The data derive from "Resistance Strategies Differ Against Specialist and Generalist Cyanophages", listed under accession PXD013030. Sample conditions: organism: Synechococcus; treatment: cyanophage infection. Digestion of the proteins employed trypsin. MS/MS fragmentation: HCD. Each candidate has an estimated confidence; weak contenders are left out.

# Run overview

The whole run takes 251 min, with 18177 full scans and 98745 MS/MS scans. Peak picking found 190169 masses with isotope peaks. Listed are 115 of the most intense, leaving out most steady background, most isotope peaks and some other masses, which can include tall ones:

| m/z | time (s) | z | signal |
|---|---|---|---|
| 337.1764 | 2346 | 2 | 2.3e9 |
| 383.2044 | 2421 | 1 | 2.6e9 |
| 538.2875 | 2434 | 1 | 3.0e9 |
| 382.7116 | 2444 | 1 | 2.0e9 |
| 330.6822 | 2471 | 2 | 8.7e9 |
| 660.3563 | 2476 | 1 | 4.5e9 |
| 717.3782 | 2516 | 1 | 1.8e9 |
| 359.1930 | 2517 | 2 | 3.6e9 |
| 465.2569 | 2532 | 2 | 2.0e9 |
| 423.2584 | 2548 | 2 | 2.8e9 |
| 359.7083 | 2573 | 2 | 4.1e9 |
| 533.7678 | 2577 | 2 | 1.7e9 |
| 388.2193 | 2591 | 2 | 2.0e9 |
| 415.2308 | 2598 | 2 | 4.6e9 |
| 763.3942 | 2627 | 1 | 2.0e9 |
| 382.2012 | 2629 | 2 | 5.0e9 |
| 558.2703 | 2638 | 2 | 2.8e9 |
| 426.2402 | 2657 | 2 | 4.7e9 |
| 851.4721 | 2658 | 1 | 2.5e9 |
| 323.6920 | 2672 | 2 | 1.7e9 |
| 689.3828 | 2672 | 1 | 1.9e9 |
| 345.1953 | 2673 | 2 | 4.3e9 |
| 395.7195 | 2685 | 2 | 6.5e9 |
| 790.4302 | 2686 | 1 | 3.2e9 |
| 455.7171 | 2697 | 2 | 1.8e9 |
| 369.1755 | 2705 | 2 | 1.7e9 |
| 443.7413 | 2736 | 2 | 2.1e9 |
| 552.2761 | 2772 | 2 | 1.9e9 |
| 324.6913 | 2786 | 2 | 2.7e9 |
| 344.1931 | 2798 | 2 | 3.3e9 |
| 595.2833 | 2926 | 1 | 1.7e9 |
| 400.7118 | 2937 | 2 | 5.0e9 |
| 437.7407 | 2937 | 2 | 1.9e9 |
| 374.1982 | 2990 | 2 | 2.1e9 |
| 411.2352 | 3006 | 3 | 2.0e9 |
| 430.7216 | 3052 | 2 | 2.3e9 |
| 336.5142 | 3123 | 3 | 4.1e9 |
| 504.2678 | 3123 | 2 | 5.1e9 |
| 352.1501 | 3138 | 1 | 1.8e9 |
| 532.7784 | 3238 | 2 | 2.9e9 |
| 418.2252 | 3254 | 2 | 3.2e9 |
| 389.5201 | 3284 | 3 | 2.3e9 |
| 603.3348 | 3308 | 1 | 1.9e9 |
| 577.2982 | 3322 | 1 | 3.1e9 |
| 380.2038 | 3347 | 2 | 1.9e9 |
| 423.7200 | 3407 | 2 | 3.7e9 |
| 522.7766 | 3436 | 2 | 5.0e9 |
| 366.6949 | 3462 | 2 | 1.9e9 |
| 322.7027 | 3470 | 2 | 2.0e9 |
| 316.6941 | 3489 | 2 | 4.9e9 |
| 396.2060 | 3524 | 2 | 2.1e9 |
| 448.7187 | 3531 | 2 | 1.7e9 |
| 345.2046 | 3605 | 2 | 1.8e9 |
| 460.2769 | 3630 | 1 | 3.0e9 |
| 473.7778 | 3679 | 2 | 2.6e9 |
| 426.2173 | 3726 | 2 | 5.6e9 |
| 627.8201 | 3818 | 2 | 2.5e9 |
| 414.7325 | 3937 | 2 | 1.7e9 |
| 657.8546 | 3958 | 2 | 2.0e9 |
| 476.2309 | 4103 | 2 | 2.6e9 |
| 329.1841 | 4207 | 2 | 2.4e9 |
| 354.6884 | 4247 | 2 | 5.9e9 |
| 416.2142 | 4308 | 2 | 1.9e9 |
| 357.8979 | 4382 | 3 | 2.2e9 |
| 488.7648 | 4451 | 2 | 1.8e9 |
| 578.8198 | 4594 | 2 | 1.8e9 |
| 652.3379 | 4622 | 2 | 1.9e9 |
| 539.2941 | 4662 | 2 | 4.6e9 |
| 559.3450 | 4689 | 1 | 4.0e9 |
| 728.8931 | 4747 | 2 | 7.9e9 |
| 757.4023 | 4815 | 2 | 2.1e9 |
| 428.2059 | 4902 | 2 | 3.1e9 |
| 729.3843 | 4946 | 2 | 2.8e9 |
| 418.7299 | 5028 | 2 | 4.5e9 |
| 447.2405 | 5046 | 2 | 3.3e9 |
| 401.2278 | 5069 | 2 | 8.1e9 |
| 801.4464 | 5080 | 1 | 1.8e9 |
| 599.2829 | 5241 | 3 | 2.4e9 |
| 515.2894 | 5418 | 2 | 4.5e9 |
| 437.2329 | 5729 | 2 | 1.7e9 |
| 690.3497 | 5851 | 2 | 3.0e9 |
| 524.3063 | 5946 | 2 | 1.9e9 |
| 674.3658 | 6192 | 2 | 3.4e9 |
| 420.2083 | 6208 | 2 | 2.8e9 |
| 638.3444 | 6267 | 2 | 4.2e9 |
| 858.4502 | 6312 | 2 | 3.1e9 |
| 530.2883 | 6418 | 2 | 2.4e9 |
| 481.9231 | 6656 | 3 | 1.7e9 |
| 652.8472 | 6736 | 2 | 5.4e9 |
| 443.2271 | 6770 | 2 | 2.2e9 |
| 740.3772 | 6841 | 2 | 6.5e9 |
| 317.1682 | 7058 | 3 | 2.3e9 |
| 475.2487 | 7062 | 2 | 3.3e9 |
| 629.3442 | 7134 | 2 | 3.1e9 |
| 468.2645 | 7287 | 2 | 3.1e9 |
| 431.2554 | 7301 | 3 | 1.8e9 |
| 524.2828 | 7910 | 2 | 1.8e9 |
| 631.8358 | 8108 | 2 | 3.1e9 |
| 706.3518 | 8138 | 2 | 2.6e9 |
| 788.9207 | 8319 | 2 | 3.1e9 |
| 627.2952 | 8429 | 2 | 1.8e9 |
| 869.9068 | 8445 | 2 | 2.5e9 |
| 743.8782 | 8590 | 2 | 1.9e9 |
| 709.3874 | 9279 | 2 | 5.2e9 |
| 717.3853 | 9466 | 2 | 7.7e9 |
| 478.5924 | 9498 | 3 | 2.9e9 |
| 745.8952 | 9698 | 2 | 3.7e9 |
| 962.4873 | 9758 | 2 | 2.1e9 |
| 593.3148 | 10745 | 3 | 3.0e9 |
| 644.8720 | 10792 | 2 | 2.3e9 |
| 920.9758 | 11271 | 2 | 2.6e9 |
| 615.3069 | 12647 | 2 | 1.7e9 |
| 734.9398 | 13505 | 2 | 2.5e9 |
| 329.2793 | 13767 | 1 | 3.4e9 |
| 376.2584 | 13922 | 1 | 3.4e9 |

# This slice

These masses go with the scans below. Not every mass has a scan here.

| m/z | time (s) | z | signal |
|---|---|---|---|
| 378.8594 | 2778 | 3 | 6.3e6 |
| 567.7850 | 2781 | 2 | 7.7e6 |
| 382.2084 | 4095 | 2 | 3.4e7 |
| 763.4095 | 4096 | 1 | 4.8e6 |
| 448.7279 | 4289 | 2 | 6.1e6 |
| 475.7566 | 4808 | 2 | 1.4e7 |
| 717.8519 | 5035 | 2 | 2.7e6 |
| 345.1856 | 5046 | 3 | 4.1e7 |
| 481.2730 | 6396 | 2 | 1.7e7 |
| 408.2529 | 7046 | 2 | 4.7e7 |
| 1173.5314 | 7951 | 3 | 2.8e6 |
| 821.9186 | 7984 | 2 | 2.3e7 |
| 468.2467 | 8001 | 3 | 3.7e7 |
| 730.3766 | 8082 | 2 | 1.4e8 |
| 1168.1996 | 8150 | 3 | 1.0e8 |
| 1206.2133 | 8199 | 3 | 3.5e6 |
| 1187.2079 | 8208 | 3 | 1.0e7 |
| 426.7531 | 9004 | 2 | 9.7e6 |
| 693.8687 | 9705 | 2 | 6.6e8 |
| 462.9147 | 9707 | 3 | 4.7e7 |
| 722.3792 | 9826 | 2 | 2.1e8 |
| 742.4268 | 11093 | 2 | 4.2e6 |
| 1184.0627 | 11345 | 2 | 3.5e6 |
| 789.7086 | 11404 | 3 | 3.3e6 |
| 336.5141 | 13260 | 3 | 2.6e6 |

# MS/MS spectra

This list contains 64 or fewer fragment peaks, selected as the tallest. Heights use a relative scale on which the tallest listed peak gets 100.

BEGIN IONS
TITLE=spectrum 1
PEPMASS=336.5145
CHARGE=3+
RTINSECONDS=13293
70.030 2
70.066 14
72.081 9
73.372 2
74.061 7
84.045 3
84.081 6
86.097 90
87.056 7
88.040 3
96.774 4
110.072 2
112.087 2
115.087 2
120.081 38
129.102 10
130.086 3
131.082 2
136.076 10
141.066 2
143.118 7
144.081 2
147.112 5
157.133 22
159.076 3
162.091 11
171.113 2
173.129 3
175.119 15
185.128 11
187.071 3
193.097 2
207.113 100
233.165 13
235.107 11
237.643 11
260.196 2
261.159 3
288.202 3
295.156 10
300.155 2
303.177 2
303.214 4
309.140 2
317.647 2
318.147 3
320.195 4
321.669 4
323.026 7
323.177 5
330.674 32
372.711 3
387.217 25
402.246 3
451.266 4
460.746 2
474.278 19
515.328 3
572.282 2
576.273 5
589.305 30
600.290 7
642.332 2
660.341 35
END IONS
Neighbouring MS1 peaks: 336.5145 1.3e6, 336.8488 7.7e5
Annotation: 175.119 y1 +R, 303.214 y2 +K, 474.278 y4 +GN, 237.643 y4++, 589.305 y5 +D, 295.156 y5++, 660.341 y6 +A, 330.674 y6++, 387.217 y7++ +I, 460.746 y8++ +F, 235.107 b2 +SF, 572.282 y5-NH3, 642.332 y6-H2O, 321.669 y6-H2O++, 207.113 a2, 320.195 a3, 157.133 internal-IA-CO, 159.076 internal-AD-CO, 185.128 internal-IA, 187.071 internal-AD, 233.165 internal-FI-CO, 261.159 internal-FI, 300.155 internal-IAD, 84.081 immonium K-NH3, 86.097 immonium L/I, 87.056 immonium N, 88.040 immonium D, 112.087 immonium R-NH3, 120.081 immonium F
Ranked matches:
#1 SFIADGNKR	99%

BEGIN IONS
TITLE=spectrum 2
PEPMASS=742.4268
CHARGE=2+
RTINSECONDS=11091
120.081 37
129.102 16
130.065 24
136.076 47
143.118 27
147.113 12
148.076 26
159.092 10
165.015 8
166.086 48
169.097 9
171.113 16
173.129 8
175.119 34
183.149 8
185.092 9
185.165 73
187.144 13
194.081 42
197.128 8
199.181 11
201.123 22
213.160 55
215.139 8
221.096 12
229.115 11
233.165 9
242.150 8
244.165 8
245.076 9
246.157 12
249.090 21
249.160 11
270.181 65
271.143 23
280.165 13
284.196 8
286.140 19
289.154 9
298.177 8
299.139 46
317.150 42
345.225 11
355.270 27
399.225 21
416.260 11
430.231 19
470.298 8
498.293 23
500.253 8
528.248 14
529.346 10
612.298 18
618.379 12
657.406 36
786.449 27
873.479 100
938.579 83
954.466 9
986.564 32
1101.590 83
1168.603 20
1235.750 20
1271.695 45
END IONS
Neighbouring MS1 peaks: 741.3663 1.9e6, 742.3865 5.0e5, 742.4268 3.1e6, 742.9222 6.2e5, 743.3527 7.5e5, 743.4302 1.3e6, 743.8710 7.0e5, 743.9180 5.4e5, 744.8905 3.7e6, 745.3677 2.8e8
Annotation: 175.119 y1 +R, 246.157 y2 +A, 345.225 y3 +V, 416.260 y4 +A, 529.346 y5 +L, 657.406 y7 +GA, 786.449 y8 +E, 873.479 y9 +S, 986.564 y10 +I, 1101.590 y11 +D, 1271.695 y13 +GI, 213.160 b2 +VL, 270.181 b3 +G, 498.293 b5 +ID, 185.165 a2, 470.298 a5, 242.150 internal-GAL, 284.196 internal-LGI, 286.140 internal-GID, 399.225 internal-LGID
Ranked matches:
#1 VLGIDISEGALAVAR	99%

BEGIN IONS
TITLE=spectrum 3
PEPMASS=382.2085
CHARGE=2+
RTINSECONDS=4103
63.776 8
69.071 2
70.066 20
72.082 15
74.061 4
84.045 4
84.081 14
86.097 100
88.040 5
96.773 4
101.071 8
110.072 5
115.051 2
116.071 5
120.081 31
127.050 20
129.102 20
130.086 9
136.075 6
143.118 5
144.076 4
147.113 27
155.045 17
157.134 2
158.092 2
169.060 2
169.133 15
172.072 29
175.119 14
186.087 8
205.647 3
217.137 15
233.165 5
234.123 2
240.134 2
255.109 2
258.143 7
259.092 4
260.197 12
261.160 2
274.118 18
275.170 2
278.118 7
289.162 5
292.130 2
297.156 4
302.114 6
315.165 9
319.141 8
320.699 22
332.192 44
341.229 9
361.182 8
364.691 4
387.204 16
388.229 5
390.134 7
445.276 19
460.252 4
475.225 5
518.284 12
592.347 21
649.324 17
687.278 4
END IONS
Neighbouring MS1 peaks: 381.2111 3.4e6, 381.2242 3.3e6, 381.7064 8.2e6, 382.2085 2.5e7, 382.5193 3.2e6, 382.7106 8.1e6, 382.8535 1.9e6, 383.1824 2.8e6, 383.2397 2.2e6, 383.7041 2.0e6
Annotation: 147.113 y1 +K, 275.170 y2 +Q, 332.192 y3 +G, 445.276 y4 +L, 592.347 y5 +F, 172.072 b2 +GN, 319.141 b3 +F, 129.102 y1-H2O, 130.086 y1-NH3, 258.143 y2-NH3, 315.165 y3-NH3, 155.045 b2-NH3, 302.114 b3-NH3, 144.076 a2, 158.092 internal-GQ-CO, 186.087 internal-GQ, 233.165 internal-FL-CO, 261.160 internal-FL, 84.045 immonium Q-NH3, 84.081 immonium K-NH3, 86.097 immonium L/I, 101.071 immonium Q, 120.081 immonium F
Ranked matches:
#1 GNFLGQK	98%

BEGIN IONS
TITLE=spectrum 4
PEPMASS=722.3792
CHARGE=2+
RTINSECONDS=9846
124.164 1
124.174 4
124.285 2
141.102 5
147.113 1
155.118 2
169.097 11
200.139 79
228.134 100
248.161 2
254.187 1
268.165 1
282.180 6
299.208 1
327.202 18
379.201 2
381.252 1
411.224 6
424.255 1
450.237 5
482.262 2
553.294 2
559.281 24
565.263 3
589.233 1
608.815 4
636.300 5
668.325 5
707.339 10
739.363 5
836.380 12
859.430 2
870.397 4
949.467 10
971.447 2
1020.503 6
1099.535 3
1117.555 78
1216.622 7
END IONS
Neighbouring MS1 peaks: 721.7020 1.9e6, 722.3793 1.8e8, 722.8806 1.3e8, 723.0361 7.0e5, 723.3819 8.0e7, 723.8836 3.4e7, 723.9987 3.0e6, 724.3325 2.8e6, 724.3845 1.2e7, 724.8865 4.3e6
Annotation: 147.113 y1 +K, 248.161 y2 +T, 379.201 y3 +M, 450.237 y4 +A, 565.263 y5 +D, 636.300 y6 +A, 707.339 y7 +A, 836.380 y8 +E, 949.467 y9 +I, 1020.503 y10 +A, 1117.555 y11 +P, 559.281 y11++, 1216.622 y12 +V, 608.815 y12++, 228.134 b2 +[Carbamidomethyl]-GL, 327.202 b3 +V, 424.255 b4 +P, 1099.535 y11-H2O, 200.139 a2, 299.208 a3, 141.102 internal-PA-CO, 169.097 internal-PA, 268.165 internal-VPA, 282.180 internal-PAI, 381.252 internal-LVPA, 411.224 internal-PAIE, 482.262 internal-PAIEA, 553.294 internal-PAIEAA
Ranked matches:
#1 [Carbamidomethyl]-GLVPAIEAADAMTK	70%
#2 other	30%

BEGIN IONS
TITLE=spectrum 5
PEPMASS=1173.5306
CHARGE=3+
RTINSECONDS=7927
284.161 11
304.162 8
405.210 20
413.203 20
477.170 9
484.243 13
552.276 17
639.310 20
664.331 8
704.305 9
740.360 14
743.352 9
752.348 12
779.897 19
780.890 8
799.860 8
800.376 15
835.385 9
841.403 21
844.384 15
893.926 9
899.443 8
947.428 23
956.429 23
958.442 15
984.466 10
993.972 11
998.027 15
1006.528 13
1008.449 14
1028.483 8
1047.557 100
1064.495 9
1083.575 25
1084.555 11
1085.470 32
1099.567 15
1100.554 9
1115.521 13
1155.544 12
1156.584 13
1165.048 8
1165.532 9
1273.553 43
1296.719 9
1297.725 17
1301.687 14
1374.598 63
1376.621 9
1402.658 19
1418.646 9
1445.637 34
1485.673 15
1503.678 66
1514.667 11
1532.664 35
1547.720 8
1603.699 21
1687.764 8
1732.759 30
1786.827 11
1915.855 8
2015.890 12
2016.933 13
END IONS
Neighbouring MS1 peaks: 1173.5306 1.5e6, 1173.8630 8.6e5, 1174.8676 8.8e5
Annotation: 304.162 y2 +ER, 405.210 y3 +T, 552.276 y4 +F, 639.310 y5 +S, 740.360 y6 +T, 841.403 y7 +T, 956.429 y8 +D, 1085.470 y9 +E, 1273.553 y11 +TS, 1374.598 y12 +T, 1445.637 y13 +A, 1532.664 y14 +S, 1603.699 y15 +A, 1732.759 y16 +E, 2015.890 y19 +P[Oxidation]AV, 1008.449 y19++, 704.305 b7, 947.428 b9 +KD, 1115.521 b11 +PA, 1503.678 b15, 752.348 b15++, 1687.764 b17 +P[Oxidation]A, 844.384 b17++, 1786.827 b18 +V, 893.926 b18++, 1915.855 b19 +E, 958.442 b19++, 993.972 b20++ +A, 1514.667 y14-H2O, 1485.673 b15-H2O, 799.860 b16-H2O++, 835.385 b17-H2O++, 1028.483 b21-H2O++, 1064.495 b22-NH3++, 1165.048 b24-H2O++, 1165.532 b24-NH3++, 284.161 internal-P[Oxidation]AV, 413.203 internal-P[Oxidation]AVE
Ranked matches:
#1 SDATTEVKDPATDATP[Oxidation]AVEASATTSEDTTSFTER	75%
#2 other	25%

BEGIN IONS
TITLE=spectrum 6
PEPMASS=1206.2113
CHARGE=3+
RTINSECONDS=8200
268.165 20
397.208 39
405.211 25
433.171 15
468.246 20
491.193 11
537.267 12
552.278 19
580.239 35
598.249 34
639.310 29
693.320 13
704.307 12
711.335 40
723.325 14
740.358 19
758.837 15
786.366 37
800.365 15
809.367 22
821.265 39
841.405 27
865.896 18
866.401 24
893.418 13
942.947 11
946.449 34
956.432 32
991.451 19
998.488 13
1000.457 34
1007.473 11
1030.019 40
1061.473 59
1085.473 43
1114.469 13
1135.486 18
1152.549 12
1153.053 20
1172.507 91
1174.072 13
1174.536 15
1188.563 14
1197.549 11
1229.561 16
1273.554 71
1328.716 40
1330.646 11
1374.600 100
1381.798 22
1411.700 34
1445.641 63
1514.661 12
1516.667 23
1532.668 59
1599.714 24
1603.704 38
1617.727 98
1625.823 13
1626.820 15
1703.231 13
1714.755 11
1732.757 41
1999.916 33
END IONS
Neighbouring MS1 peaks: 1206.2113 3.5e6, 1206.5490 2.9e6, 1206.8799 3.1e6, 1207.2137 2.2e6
Annotation: 405.211 y3 +TER, 552.278 y4 +F, 639.310 y5 +S, 740.358 y6 +T, 841.405 y7 +T, 956.432 y8 +D, 1085.473 y9 +E, 1172.507 y10 +S, 1273.554 y11 +T, 1374.600 y12 +T, 1532.668 y14 +SA, 1603.704 y15 +A, 1732.757 y16 +E, 1999.916 y19 +PAV, 1000.457 y19++, 704.307 b7, 946.449 b8 +K[Glutaryl], 1061.473 b9 +D, 1229.561 b11 +PA, 1445.641 b13 +TD, 723.325 b13++, 1516.667 b14 +A, 758.837 b14++, 1617.727 b15 +T, 809.367 b15++, 1714.755 b16 +P, 893.418 b17++ +A, 942.947 b18++ +V, 1007.473 b19++ +E, 1514.661 y14-H2O, 991.451 y19-H2O++, 1135.486 y22-NH3++, 1599.714 b15-H2O, 800.365 b15-H2O++, 268.165 internal-PAV, 397.208 internal-PAVE, 468.246 internal-PAVEA
Ranked matches:
#1 SDATTEVK[Glutaryl]DPATDATPAVEASATTSEDTTSFTER	85%
#2 other	15%

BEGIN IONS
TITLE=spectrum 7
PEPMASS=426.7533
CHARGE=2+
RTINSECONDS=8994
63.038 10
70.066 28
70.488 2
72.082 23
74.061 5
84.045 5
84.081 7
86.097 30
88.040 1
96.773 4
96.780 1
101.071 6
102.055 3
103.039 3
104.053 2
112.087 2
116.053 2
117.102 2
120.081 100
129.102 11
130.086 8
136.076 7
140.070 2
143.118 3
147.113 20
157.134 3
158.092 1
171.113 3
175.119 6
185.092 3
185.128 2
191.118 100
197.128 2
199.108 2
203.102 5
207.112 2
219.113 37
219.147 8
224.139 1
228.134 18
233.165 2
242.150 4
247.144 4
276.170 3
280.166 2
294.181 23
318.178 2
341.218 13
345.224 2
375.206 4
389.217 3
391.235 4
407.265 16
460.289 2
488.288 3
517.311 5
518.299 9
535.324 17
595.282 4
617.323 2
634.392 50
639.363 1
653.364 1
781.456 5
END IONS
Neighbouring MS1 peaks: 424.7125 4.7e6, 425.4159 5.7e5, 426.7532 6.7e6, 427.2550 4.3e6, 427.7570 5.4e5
Annotation: 147.113 y1 +K, 294.181 y2 +F, 407.265 y3 +L, 535.324 y4 +Q, 634.392 y5 +V, 781.456 y6 +F, 391.235 y6++, 219.113 b2 +AF, 318.178 b3 +V, 129.102 y1-H2O, 130.086 y1-NH3, 276.170 y2-H2O, 517.311 y4-H2O, 518.299 y4-NH3, 191.118 a2, 219.147 internal-FV-CO, 228.134 internal-VQ, 242.150 internal-QL, 247.144 internal-FV, 341.218 internal-VQL, 389.217 internal-QLF, 488.288 internal-FVQL, 72.082 immonium V, 84.045 immonium Q-NH3, 84.081 immonium K-NH3, 86.097 immonium L/I, 101.071 immonium Q, 120.081 immonium F
Ranked matches:
#1 AFVQLFK	99%

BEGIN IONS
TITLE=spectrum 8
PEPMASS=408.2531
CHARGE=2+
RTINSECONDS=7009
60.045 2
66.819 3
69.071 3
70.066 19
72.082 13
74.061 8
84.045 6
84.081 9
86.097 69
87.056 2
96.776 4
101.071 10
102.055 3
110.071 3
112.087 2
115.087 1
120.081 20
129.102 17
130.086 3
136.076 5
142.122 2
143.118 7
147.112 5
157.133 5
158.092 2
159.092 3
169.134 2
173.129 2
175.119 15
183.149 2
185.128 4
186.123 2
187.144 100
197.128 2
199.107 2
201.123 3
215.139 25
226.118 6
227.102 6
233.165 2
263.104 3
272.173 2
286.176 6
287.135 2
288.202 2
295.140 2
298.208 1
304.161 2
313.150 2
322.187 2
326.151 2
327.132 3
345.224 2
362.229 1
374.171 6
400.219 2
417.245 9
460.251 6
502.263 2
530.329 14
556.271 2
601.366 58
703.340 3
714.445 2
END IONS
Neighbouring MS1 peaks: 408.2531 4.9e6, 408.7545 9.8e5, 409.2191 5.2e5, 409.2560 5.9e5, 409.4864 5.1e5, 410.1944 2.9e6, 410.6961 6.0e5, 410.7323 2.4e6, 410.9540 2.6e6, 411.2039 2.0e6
Annotation: 175.119 y1 +R, 288.202 y2 +L, 417.245 y3 +E, 530.329 y4 +L, 601.366 y5 +A, 714.445 y6 +L, 215.139 b2 +TL, 286.176 b3 +A, 158.092 y1-NH3, 400.219 y3-NH3, 197.128 b2-H2O, 74.061 a1, 187.144 a2, 157.133 internal-LA-CO, 185.128 internal-LA, 84.045 immonium E-H2O, 86.097 immonium L/I, 102.055 immonium E, 112.087 immonium R-NH3
Ranked matches:
#1 TLALELR	65%
#2 other	35%

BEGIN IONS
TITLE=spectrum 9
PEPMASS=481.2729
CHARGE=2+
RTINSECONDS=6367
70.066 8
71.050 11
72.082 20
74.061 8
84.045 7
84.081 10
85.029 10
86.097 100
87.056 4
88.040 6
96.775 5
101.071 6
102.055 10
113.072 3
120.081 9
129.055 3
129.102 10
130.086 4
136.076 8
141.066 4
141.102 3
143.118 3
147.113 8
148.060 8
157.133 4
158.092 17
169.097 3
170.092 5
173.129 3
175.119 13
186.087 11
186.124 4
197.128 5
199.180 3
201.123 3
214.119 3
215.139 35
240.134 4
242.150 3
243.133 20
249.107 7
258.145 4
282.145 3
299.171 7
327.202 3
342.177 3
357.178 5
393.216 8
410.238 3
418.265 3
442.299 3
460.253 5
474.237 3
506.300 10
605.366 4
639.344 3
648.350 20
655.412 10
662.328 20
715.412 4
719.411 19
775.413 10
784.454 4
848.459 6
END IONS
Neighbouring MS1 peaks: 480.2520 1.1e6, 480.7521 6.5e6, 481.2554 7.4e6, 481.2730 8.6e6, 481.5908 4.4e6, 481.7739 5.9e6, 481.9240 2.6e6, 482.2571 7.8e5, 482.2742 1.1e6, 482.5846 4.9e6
Annotation: 147.113 y1 +K, 393.216 y3 +M[Oxidation]V, 506.300 y4 +L, 605.366 y5 +V, 719.411 y6 +N, 848.459 y7 +E, 243.133 b2 +LE, 357.178 b3 +N, 129.102 y1-H2O, 130.086 y1-NH3, 442.299 y4-CH4SO, 655.412 y6-CH4SO, 784.454 y7-CH4SO, 215.139 a2, 186.124 internal-NV-CO, 214.119 internal-NV, 327.202 internal-NVL, 474.237 internal-NVLM[Oxidation], 72.082 immonium V, 84.045 immonium E-H2O, 84.081 immonium K-NH3, 86.097 immonium L/I, 87.056 immonium N, 102.055 immonium E
Ranked matches:
#1 LENVLM[Oxidation]VK	99%

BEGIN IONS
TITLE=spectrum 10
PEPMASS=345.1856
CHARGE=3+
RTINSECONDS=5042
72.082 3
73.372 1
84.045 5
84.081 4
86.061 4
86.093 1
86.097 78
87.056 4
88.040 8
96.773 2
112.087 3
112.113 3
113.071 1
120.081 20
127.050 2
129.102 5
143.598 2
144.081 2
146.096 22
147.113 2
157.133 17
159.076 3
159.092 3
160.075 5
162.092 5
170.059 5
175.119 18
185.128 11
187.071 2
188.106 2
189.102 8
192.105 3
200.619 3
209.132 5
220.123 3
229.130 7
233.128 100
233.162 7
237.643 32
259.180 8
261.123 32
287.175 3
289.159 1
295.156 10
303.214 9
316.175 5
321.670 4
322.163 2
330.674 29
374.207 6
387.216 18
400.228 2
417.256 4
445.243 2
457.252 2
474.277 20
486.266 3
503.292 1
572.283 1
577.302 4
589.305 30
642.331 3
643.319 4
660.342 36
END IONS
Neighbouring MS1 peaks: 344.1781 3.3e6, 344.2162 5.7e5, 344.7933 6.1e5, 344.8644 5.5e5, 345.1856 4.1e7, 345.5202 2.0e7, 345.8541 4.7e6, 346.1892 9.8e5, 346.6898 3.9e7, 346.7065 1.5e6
Compared with scan 1, the neutral mass is about 26.01 Da heavier. Shared peaks include scan 1's y2, y4, y4++, y5, y5++, y6, y6++ and y7++. Moved by the same mass: that scan's b2 to 261.123.
Annotation: 175.119 y1 +R, 303.214 y2 +K, 417.256 y3 +N, 209.132 y3++, 474.277 y4 +G, 237.643 y4++, 589.305 y5 +D, 295.156 y5++, 660.342 y6 +A, 330.674 y6++, 387.216 y7++ +I, 261.123 b2 +[Delta:H(2)C(2)]-SF, 374.207 b3 +I, 445.243 b4 +A, 143.598 y2-NH3++, 400.228 y3-NH3, 200.619 y3-NH3++, 457.252 y4-NH3, 229.130 y4-NH3++, 572.283 y5-NH3, 642.331 y6-H2O, 643.319 y6-NH3, 321.670 y6-H2O++, 322.163 y6-NH3++, 86.061 a1, 233.128 a2, 157.133 internal-IA-CO, 159.076 internal-AD-CO, 185.128 internal-IA, 187.071 internal-AD, 84.081 immonium K-NH3, 86.097 immonium L/I, 87.056 immonium N, 88.040 immonium D, 112.087 immonium R-NH3, 120.081 immonium F
Ranked matches:
#1 [Delta:H(2)C(2)]-SFIADGNKR	85%
#2 other	15%

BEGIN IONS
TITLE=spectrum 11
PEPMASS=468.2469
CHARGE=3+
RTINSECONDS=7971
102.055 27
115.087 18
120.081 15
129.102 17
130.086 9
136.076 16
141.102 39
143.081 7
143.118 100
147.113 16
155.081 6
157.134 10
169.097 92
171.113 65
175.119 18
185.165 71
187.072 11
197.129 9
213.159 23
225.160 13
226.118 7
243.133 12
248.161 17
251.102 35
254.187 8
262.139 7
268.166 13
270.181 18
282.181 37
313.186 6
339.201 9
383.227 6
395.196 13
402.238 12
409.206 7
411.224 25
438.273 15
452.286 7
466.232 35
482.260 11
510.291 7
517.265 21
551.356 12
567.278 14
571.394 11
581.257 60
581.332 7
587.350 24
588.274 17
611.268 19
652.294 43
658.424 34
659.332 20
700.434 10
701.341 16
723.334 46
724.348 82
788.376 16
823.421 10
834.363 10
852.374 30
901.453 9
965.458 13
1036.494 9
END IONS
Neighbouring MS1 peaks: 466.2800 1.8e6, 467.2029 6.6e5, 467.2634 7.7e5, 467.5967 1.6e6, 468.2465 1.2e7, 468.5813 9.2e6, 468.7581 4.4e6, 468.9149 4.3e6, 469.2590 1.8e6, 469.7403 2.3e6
Annotation: 147.113 y1 +K, 248.161 y2 +T, 395.196 y3 +M[Oxidation], 466.232 y4 +A, 581.257 y5 +D, 652.294 y6 +A, 723.334 y7 +A, 852.374 y8 +E, 965.458 y9 +I, 1036.494 y10 +A, 567.278 y11++ +P, 171.113 b2 +GL, 270.181 b3 +V, 438.273 b5 +PA, 551.356 b6 +I, 129.102 y1-H2O, 130.086 y1-NH3, 517.265 y5-CH4SO, 659.332 y7-CH4SO, 788.376 y8-CH4SO, 834.363 y8-H2O, 143.118 a2, 268.166 internal-VPA, 282.181 internal-PAI, 411.224 internal-PAIE, 482.260 internal-PAIEA, 102.055 immonium E
Ranked matches:
#1 GLVPAIEAADAM[Oxidation]TK	99%

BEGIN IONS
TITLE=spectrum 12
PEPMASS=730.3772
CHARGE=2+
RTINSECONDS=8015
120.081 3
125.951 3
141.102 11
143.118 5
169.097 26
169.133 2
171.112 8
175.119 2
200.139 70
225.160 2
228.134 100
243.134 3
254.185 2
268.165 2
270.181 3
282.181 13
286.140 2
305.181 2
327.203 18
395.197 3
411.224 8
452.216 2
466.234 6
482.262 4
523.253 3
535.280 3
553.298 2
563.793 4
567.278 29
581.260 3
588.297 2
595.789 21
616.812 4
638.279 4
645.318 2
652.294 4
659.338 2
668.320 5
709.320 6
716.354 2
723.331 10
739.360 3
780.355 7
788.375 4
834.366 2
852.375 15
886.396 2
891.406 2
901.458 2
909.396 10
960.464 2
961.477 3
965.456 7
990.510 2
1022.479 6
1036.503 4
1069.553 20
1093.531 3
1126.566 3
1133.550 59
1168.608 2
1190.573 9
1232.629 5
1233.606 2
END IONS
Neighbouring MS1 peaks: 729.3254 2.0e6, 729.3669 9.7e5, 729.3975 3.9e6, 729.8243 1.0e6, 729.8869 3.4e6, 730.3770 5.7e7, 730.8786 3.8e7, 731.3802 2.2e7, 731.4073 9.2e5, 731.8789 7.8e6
Against scan 11, the neutral mass is about 57.02 Da heavier. Recurring here: that scan's y4, y5, y6, y7, y8, y9, y10 and y11++. Shifted by that mass: that scan's b2 to 228.134, b3 to 327.203.
Annotation: 395.197 y3 +M[Oxidation]TK, 466.234 y4 +A, 581.260 y5 +D, 652.294 y6 +A, 723.331 y7 +A, 852.375 y8 +E, 965.456 y9 +I, 1036.503 y10 +A, 1133.550 y11 +P, 567.278 y11++, 1232.629 y12 +V, 616.812 y12++, 228.134 b2 +[Carbamidomethyl]-GL, 327.203 b3 +V, 588.297 y6-CH4SO, 659.338 y7-CH4SO, 788.375 y8-CH4SO, 834.366 y8-H2O, 901.458 y9-CH4SO, 1069.553 y11-CH4SO, 535.280 y11-CH4SO++, 200.139 a2, 141.102 internal-PA-CO, 169.097 internal-PA, 243.134 internal-IE, 268.165 internal-VPA, 282.181 internal-PAI, 411.224 internal-PAIE, 482.262 internal-PAIEA, 553.298 internal-PAIEAA
Ranked matches:
#1 [Carbamidomethyl]-GLVPAIEAADAM[Oxidation]TK	70%
#2 other	30%

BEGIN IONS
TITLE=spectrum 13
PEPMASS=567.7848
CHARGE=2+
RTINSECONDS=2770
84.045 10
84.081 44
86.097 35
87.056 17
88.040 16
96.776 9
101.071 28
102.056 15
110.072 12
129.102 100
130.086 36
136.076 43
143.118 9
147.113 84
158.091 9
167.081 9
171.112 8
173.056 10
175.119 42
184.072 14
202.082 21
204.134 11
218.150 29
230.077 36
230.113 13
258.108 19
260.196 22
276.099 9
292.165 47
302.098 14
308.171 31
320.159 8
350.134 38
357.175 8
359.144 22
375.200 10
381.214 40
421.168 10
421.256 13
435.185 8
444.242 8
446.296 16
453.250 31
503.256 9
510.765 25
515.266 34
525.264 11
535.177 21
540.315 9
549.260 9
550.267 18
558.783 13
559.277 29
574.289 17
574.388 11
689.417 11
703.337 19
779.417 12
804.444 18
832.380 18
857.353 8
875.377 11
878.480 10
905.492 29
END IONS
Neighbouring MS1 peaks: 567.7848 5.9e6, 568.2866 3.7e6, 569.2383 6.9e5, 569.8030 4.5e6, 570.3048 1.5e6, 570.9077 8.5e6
Annotation: 147.113 y1 +K, 260.196 y2 +I, 446.296 y4 +SV, 574.388 y5 +K, 689.417 y6 +D, 804.444 y7 +D, 905.492 y8 +T, 453.250 y8++, 510.765 y9++ +D, 230.077 b2 +ND, 875.377 b8, 129.102 y1-H2O, 130.086 y1-NH3, 444.242 y8-H2O++, 87.056 a1, 202.082 a2, 558.783 p-H2O++, 559.277 p-NH3++, 84.081 immonium K-NH3, 86.097 immonium L/I, 88.040 immonium D
Ranked matches:
#1 NDTDDKSVIK	99%

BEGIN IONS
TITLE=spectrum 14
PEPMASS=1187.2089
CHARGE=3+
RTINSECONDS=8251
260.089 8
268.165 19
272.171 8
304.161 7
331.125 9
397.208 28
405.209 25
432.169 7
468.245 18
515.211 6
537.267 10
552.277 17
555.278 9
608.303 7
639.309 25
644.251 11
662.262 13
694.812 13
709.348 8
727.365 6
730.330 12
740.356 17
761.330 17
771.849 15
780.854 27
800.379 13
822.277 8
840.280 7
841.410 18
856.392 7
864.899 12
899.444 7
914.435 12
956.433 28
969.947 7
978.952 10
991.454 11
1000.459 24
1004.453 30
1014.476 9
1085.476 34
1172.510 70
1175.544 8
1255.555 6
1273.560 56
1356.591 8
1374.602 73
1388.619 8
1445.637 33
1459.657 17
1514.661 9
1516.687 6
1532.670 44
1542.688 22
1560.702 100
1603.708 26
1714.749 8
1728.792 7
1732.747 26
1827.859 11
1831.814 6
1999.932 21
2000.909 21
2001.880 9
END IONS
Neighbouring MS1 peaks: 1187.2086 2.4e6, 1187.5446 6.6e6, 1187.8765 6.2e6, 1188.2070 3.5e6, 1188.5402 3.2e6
Against scan 6, this peptide measures about 57.01 Da lighter. Recurring here: scan 6's y9, y10, y11, y12, y14, y15, y16 and y19++. Shifted by that mass, divided by the ion's charge: that scan's b9 to 1004.453, b13 to 1388.619, b13++ to 694.812, b14 to 1459.657, b14++ to 730.330.
Annotation: 304.161 y2 +ER, 405.209 y3 +T, 552.277 y4 +F, 639.309 y5 +S, 740.356 y6 +T, 841.410 y7 +T, 956.433 y8 +D, 1085.476 y9 +E, 1172.510 y10 +S, 1273.560 y11 +T, 1374.602 y12 +T, 1445.637 y13 +A, 1532.670 y14 +S, 1603.708 y15 +A, 1732.747 y16 +E, 1831.814 y17 +V, 1000.459 y19++ +PA, 260.089 b2 +SD[Carbamidomethyl], 331.125 b3 +A, 432.169 b4 +T, 662.262 b6 +TE, 761.330 b7 +V, 1004.453 b9 +KD, 1388.619 b13, 694.812 b13++, 1459.657 b14 +A, 730.330 b14++, 1560.702 b15 +T, 780.854 b15++, 1728.792 b17 +PA, 864.899 b17++, 1827.859 b18 +V, 914.435 b18++, 978.952 b19++ +E, 1014.476 b20++ +A, 1356.591 y12-H2O, 1514.661 y14-H2O, 1714.749 y16-H2O, 991.454 y19-H2O++, 515.211 b5-H2O, 644.251 b6-H2O, 1542.688 b15-H2O, 771.849 b15-H2O++, 856.392 b17-NH3++, 969.947 b19-H2O++, 268.165 internal-PAV, 397.208 internal-PAVE, 468.245 internal-PAVEA, 555.278 internal-PAVEAS
Ranked matches:
#1 SD[Carbamidomethyl]ATTEVKDPATDATPAVEASATTSEDTTSFTER	50%
#2 [Carbamidomethyl]-SDATTEVKDPATDATPAVEASATTSEDTTSFTER	10%
#3 other	40%

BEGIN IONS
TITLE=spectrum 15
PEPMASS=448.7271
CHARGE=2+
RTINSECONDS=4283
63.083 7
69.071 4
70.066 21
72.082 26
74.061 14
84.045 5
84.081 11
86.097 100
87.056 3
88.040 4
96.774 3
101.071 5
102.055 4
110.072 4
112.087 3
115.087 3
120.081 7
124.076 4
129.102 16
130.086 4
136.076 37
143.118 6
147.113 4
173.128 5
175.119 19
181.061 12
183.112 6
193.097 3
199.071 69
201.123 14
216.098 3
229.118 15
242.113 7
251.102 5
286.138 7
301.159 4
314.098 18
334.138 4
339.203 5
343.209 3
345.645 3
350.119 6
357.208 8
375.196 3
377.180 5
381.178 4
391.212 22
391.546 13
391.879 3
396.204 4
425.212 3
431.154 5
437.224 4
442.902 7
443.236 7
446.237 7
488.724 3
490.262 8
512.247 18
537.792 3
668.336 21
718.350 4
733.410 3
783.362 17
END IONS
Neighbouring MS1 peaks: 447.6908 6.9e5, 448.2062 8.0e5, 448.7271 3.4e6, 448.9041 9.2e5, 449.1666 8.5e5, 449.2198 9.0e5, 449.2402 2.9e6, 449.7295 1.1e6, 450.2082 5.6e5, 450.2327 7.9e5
Annotation: 175.119 y1 +R, 425.212 y3 +YS, 512.247 y4 +S, 668.336 y6 +GV, 783.362 y7 +N[Deamidated], 229.118 b2 +IN[Deamidated], 286.138 b3 +G, 201.123 a2, 251.102 internal-SY, 72.082 immonium V, 86.097 immonium L/I, 112.087 immonium R-NH3, 136.076 immonium Y
Ranked matches:
#1 IN[Deamidated]GVSYSR	99%

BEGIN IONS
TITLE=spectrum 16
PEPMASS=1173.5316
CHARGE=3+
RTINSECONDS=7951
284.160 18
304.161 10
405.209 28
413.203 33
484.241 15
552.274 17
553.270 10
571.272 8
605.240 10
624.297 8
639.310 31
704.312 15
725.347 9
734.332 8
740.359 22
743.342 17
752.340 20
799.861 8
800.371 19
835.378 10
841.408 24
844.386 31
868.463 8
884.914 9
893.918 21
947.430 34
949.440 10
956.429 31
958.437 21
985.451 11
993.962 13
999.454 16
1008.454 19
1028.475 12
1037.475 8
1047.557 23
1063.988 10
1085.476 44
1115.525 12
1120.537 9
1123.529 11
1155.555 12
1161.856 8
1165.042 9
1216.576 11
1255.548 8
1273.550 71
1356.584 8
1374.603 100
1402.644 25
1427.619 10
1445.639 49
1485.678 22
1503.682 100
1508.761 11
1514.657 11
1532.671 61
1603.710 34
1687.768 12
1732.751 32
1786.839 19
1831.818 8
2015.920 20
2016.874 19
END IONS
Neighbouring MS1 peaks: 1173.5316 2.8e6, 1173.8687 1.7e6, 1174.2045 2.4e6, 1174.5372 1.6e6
Compared with scan 6, the neutral mass is about 98.04 Da lighter. Recurring here: that scan's y7, y8, y9, y11, y12, y14, y15 and y16. Shifted by that mass, divided by the ion's charge: that scan's b17++ to 844.386, b18++ to 893.918, b19++ to 958.437.
Annotation: 304.161 y2 +ER, 405.209 y3 +T, 552.274 y4 +F, 639.310 y5 +S, 740.359 y6 +T, 841.408 y7 +T, 956.429 y8 +D, 1085.476 y9 +E, 1273.550 y11 +TS, 1374.603 y12 +T, 1445.639 y13 +A, 1532.671 y14 +S, 1603.710 y15 +A, 1732.751 y16 +E, 1831.818 y17 +V, 2015.920 y19 +P[Oxidation]A, 1008.454 y19++, 605.240 b6, 704.312 b7 +V, 947.430 b9 +KD, 1115.525 b11 +PA, 1216.576 b12 +T, 1402.644 b14 +DA, 1503.682 b15 +T, 752.340 b15++, 1687.768 b17 +P[Oxidation]A, 844.386 b17++, 1786.839 b18 +V, 893.918 b18++, 958.437 b19++ +E, 993.962 b20++ +A, 1037.475 b21++ +S, 1123.529 b23++ +AT, 1255.548 y11-H2O, 1356.584 y12-H2O, 1427.619 y13-H2O, 1514.657 y14-H2O, 999.454 y19-H2O++, 1485.678 b15-H2O, 743.342 b15-H2O++, 799.861 b16-H2O++, 835.378 b17-H2O++, 884.914 b18-H2O++, 949.440 b19-H2O++, 985.451 b20-NH3++, 1028.475 b21-H2O++, 1063.988 b22-H2O++, 1165.042 b24-H2O++, 284.160 internal-P[Oxidation]AV, 413.203 internal-P[Oxidation]AVE, 484.241 internal-P[Oxidation]AVEA, 571.272 internal-P[Oxidation]AVEAS
Ranked matches:
#1 SDATTEVKDPATDATP[Oxidation]AVEASATTSEDTTSFTER	75%
#2 other	25%

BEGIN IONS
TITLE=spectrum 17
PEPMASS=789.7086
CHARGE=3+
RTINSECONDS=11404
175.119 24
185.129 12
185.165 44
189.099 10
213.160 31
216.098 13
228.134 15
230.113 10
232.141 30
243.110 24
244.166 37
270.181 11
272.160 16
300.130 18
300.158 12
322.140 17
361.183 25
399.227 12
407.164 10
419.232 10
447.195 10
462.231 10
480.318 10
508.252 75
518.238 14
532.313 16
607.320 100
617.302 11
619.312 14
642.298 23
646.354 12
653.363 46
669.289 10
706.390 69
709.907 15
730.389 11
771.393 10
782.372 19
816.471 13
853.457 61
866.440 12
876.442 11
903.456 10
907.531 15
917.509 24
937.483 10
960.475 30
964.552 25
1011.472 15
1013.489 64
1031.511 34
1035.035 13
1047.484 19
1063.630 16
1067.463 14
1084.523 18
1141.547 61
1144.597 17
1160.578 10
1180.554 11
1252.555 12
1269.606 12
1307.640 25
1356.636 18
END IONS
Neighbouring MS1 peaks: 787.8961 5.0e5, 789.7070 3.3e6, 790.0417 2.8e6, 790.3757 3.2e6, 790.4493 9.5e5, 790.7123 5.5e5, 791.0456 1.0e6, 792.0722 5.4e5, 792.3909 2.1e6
Annotation: 175.119 y1 +R, 232.141 y2 +G, 361.183 y3 +E, 508.252 y4 +F, 607.320 y5 +V, 706.390 y6 +V, 853.457 y7 +F, 1013.489 y8 +C[Carbamidomethyl], 1084.523 y9 +A, 1141.547 y10 +G, 1269.606 y11 +Q, 1356.636 y12 +S, 213.160 b2 +IV, 270.181 b3 +G, 619.312 b6 +YDA, 782.372 b7 +Y, 1011.472 b9 +TQ, 185.165 a2, 216.098 internal-QS, 230.113 internal-TQ
Ranked matches:
#1 IVGYDAYTQSQGAC[Carbamidomethyl]FVVFEGR	99%

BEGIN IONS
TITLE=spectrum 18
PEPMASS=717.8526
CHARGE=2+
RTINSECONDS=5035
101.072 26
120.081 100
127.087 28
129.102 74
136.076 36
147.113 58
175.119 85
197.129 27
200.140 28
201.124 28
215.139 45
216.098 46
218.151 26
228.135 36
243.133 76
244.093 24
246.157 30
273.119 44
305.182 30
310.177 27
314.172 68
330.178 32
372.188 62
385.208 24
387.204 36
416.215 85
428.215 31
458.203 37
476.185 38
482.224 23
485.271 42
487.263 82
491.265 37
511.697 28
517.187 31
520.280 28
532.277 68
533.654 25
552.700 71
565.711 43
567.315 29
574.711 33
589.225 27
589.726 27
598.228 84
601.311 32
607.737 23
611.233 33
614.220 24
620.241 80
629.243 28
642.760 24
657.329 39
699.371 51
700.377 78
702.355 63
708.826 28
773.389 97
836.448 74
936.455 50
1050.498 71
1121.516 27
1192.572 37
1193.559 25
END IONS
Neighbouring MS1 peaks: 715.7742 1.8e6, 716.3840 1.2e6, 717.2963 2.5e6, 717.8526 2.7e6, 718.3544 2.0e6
Annotation: 175.119 y1 +R, 487.263 y4 +PTN, 601.311 y5 +N, 702.355 y6 +T, 773.389 y7 +A, 387.204 y7++, 936.455 y8 +Y, 1050.498 y9 +N, 1192.572 y11 +AA, 243.133 b2 +IE, 314.172 b3 +A, 385.208 b4 +A, 482.224 b5-NH3, 215.139 a2, 136.076 immonium Y
Ranked matches:
#1 IEAANYATNPTNR	99%

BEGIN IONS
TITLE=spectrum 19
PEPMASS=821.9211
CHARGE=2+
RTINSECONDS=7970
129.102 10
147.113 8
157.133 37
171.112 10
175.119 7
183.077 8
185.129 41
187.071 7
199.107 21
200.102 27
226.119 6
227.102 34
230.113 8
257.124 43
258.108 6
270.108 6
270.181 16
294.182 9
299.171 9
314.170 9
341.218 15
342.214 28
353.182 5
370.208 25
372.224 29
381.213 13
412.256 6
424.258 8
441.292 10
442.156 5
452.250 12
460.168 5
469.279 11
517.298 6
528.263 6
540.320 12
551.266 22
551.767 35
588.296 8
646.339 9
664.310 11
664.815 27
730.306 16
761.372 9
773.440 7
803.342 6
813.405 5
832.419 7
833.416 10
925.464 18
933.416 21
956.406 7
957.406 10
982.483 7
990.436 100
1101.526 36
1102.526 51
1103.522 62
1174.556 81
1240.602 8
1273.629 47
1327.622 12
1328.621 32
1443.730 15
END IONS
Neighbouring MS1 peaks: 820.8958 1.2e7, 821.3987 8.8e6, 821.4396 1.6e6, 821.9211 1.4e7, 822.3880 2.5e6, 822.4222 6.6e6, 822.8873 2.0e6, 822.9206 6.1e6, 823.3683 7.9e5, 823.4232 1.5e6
Annotation: 147.113 y1 +K, 517.298 y4 +QLE, 646.339 y5 +E, 761.372 y6 +D, 933.416 y8 +GD, 990.436 y9 +G, 1103.522 y10 +L, 1174.556 y11 +A, 1273.629 y12 +V, 1443.730 y14 +GL, 200.102 b2 +AQ, 257.124 b3 +G, 370.208 b4 +L, 469.279 b5 +V, 129.102 y1-H2O, 183.077 b2-NH3, 353.182 b4-NH3, 452.250 b5-NH3, 342.214 a4, 813.405 p-NH3++, 157.133 internal-AL-CO, 171.112 internal-GL, 185.129 internal-AL, 230.113 internal-EQ-CO, 258.108 internal-EQ, 270.181 internal-GLV, 299.171 internal-QGL, 341.218 internal-GLVA
Ranked matches:
#1 AQGLVALGGDDEQLEK	99%

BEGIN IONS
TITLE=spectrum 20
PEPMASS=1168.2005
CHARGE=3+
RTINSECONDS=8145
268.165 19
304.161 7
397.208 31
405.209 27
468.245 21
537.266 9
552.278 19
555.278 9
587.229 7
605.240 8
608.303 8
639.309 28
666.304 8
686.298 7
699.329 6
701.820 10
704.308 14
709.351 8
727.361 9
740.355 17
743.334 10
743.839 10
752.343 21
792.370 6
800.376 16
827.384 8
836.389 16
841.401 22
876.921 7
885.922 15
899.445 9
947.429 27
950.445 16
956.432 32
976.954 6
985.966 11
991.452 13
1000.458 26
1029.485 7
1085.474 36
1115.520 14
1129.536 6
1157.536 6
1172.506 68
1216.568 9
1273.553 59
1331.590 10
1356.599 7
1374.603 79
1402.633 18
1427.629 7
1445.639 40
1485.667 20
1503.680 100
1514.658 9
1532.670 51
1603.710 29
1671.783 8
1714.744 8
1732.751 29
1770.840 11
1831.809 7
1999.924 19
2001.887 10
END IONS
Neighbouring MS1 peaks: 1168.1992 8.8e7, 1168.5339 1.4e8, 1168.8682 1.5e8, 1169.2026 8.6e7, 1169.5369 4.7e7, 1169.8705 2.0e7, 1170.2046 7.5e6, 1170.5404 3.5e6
Relative to scan 6, the neutral mass is about 114.03 Da lighter. The peaks in common include scan 6's y10, y11, y12, y14, y15, y16, y19 and y19++. Shifted by that mass, divided by the ion's charge: that scan's b9 to 947.429, b11 to 1115.520, b13 to 1331.590, b13++ to 666.304, b14 to 1402.633.
Annotation: 304.161 y2 +ER, 405.209 y3 +T, 552.278 y4 +F, 639.309 y5 +S, 740.355 y6 +T, 841.401 y7 +T, 956.432 y8 +D, 1085.474 y9 +E, 1172.506 y10 +S, 1273.553 y11 +T, 1374.603 y12 +T, 1445.639 y13 +A, 1532.670 y14 +S, 1603.710 y15 +A, 1732.751 y16 +E, 1831.809 y17 +V, 1999.924 y19 +PA, 1000.458 y19++, 605.240 b6, 704.308 b7 +V, 947.429 b9 +KD, 1115.520 b11 +PA, 1216.568 b12 +T, 1331.590 b13 +D, 666.304 b13++, 1402.633 b14 +A, 701.820 b14++, 1503.680 b15 +T, 752.343 b15++, 1671.783 b17 +PA, 836.389 b17++, 1770.840 b18 +V, 885.922 b18++, 950.445 b19++ +E, 985.966 b20++ +A, 1029.485 b21++ +S, 1356.599 y12-H2O, 1427.629 y13-H2O, 1514.658 y14-H2O, 1714.744 y16-H2O, 991.452 y19-H2O++, 587.229 b6-H2O, 686.298 b7-H2O, 1485.667 b15-H2O, 743.334 b15-H2O++, 827.384 b17-H2O++, 876.921 b18-H2O++, 976.954 b20-H2O++, 1157.536 b24-NH3++, 268.165 internal-PAV, 397.208 internal-PAVE, 468.245 internal-PAVEA, 555.278 internal-PAVEAS, 743.839 b15-H2O++ 13C
Ranked matches:
#1 SDATTEVKDPATDATPAVEASATTSEDTTSFTER	99%

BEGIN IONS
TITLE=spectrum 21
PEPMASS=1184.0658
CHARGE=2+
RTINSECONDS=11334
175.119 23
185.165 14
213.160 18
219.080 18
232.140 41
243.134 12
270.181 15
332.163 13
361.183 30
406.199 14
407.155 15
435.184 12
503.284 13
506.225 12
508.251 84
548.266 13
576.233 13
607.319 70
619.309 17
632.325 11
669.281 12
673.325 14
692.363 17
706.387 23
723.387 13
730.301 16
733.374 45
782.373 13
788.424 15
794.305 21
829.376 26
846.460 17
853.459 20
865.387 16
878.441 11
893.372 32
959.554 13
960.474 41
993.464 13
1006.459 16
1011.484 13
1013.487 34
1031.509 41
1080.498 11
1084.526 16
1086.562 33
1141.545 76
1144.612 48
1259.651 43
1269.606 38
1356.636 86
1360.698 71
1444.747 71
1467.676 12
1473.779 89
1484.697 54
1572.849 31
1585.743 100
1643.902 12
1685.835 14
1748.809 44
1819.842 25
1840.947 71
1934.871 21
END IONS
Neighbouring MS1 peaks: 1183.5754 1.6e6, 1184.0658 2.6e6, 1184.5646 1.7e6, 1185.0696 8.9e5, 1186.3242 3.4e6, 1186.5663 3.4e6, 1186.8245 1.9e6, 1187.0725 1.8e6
The same neutral mass as scan 17, at another charge. Recurring here: that scan's y5, y6, y7, y8, y9, y10, y11 and y12.
Annotation: 175.119 y1 +R, 232.140 y2 +G, 361.183 y3 +E, 508.251 y4 +F, 607.319 y5 +V, 706.387 y6 +V, 853.459 y7 +F, 1013.487 y8 +C[Carbamidomethyl], 1084.526 y9 +A, 1141.545 y10 +G, 1269.606 y11 +Q, 1356.636 y12 +S, 1484.697 y13 +Q, 1585.743 y14 +T, 1748.809 y15 +Y, 1819.842 y16 +A, 1934.871 y17 +D, 213.160 b2 +IV, 270.181 b3 +G, 548.266 b5 +YD, 619.309 b6 +A, 782.373 b7 +Y, 1011.484 b9 +TQ, 1467.676 y13-NH3, 993.464 b9-H2O, 1080.498 b10-H2O, 185.165 a2, 407.155 internal-GYDA, 435.184 internal-VGYD
Ranked matches:
#1 IVGYDAYTQSQGAC[Carbamidomethyl]FVVFEGR	90%

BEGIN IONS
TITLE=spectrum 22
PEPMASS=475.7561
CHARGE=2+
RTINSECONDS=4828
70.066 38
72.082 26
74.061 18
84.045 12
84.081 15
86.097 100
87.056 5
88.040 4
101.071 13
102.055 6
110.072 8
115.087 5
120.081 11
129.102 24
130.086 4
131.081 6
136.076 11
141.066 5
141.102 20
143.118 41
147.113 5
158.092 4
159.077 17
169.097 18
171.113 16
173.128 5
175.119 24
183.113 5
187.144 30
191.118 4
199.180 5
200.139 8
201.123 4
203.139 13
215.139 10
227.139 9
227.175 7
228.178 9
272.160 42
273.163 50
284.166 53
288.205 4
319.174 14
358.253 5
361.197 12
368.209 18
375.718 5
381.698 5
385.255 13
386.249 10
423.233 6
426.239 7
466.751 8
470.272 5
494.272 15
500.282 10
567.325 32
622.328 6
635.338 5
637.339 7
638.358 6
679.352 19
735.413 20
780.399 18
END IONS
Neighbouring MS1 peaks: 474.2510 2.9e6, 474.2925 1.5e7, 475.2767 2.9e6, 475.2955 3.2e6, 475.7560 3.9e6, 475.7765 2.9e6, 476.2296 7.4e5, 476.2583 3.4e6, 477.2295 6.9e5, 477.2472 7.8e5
Annotation: 175.119 y1 +R, 423.233 y3 +TF, 494.272 y4 +A, 622.328 y5 +Q, 679.352 y6 +G, 780.399 y7 +T, 171.113 b2 +GL, 272.160 b3 +T, 158.092 y1-NH3, 381.698 y7-H2O++, 143.118 a2, 466.751 p-H2O++, 74.061 immonium T, 84.045 immonium Q-NH3, 86.097 immonium L/I, 101.071 immonium Q, 120.081 immonium F
Ranked matches:
#1 GLTGQATFR	99%

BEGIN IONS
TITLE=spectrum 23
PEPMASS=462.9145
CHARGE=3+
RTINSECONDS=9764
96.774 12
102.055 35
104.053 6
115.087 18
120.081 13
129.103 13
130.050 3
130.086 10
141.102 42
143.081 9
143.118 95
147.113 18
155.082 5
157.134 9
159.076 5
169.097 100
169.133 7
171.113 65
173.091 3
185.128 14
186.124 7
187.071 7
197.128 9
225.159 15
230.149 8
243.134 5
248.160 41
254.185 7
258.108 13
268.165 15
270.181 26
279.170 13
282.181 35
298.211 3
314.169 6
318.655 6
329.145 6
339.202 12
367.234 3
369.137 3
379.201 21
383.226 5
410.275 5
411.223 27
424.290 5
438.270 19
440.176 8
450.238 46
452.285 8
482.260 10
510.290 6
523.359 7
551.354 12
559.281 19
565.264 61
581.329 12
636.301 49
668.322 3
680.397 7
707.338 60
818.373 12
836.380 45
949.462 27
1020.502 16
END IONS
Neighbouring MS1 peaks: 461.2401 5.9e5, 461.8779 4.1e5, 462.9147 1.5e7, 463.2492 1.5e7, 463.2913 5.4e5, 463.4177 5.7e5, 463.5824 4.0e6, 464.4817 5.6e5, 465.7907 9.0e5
Compared with scan 11, this peptide measures about 16.00 Da lighter. The peaks in common include scan 11's b2, b3, b5, b6, y1 and y2. Shifted by that mass: that scan's y3 to 379.201, y4 to 450.238, y5 to 565.264, y6 to 636.301, y7 to 707.338.
Annotation: 147.113 y1 +K, 248.160 y2 +T, 379.201 y3 +M, 450.238 y4 +A, 565.264 y5 +D, 636.301 y6 +A, 318.655 y6++, 707.338 y7 +A, 836.380 y8 +E, 949.462 y9 +I, 1020.502 y10 +A, 559.281 y11++ +P, 171.113 b2 +GL, 270.181 b3 +V, 367.234 b4 +P, 438.270 b5 +A, 551.354 b6 +I, 680.397 b7 +E, 129.103 y1-H2O, 130.086 y1-NH3, 230.149 y2-H2O, 818.373 y8-H2O, 143.118 a2, 410.275 a5, 523.359 a6, 115.087 internal-AA-CO, 141.102 internal-PA-CO, 143.081 internal-AA, 157.134 internal-AI-CO, 159.076 internal-AD-CO, 169.097 internal-PA, 169.133 internal-VP-CO, 185.128 internal-AI, 187.071 internal-AD, 197.128 internal-VP, 243.134 internal-IE, 258.108 internal-AAD, 268.165 internal-VPA, 282.181 internal-PAI, 314.169 internal-AIE, 329.145 internal-AADA, 411.223 internal-PAIE, 482.260 internal-PAIEA, 102.055 immonium E, 104.053 immonium M
Ranked matches:
#1 GLVPAIEAADAMTK	99%

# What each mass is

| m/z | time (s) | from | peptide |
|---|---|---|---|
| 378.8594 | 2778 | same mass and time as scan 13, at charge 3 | NDTDDKSVIK |
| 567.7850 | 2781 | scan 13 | NDTDDKSVIK |
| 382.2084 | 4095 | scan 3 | GNFLGQK |
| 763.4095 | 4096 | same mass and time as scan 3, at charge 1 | GNFLGQK |
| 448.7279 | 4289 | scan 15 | IN[Deamidated]GVSYSR |
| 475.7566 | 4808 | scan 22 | GLTGQATFR |
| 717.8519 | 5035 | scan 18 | IEAANYATNPTNR |
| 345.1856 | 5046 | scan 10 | [Delta:H(2)C(2)]-SFIADGNKR |
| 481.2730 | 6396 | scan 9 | LENVLM[Oxidation]VK |
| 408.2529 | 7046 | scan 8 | TLALELR (uncertain) |
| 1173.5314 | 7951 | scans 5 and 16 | SDATTEVKDPATDATP[Oxidation]AVEASATTSEDTTSFTER (uncertain) |
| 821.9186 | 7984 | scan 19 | AQGLVALGGDDEQLEK |
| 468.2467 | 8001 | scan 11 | GLVPAIEAADAM[Oxidation]TK |
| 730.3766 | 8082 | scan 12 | [Carbamidomethyl]-GLVPAIEAADAM[Oxidation]TK (uncertain) |
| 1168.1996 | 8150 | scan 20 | SDATTEVKDPATDATPAVEASATTSEDTTSFTER |
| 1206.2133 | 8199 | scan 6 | SDATTEVK[Glutaryl]DPATDATPAVEASATTSEDTTSFTER |
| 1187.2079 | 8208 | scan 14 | SD[Carbamidomethyl]ATTEVKDPATDATPAVEASATTSEDTTSFTER (uncertain) |
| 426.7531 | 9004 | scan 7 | AFVQLFK |
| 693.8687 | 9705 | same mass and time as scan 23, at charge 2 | GLVPAIEAADAMTK |
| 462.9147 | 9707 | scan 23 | GLVPAIEAADAMTK |
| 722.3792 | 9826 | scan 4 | [Carbamidomethyl]-GLVPAIEAADAMTK (uncertain) |
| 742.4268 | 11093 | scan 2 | VLGIDISEGALAVAR |
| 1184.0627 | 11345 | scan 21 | IVGYDAYTQSQGAC[Carbamidomethyl]FVVFEGR |
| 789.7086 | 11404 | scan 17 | IVGYDAYTQSQGAC[Carbamidomethyl]FVVFEGR |
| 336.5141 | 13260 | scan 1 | SFIADGNKR |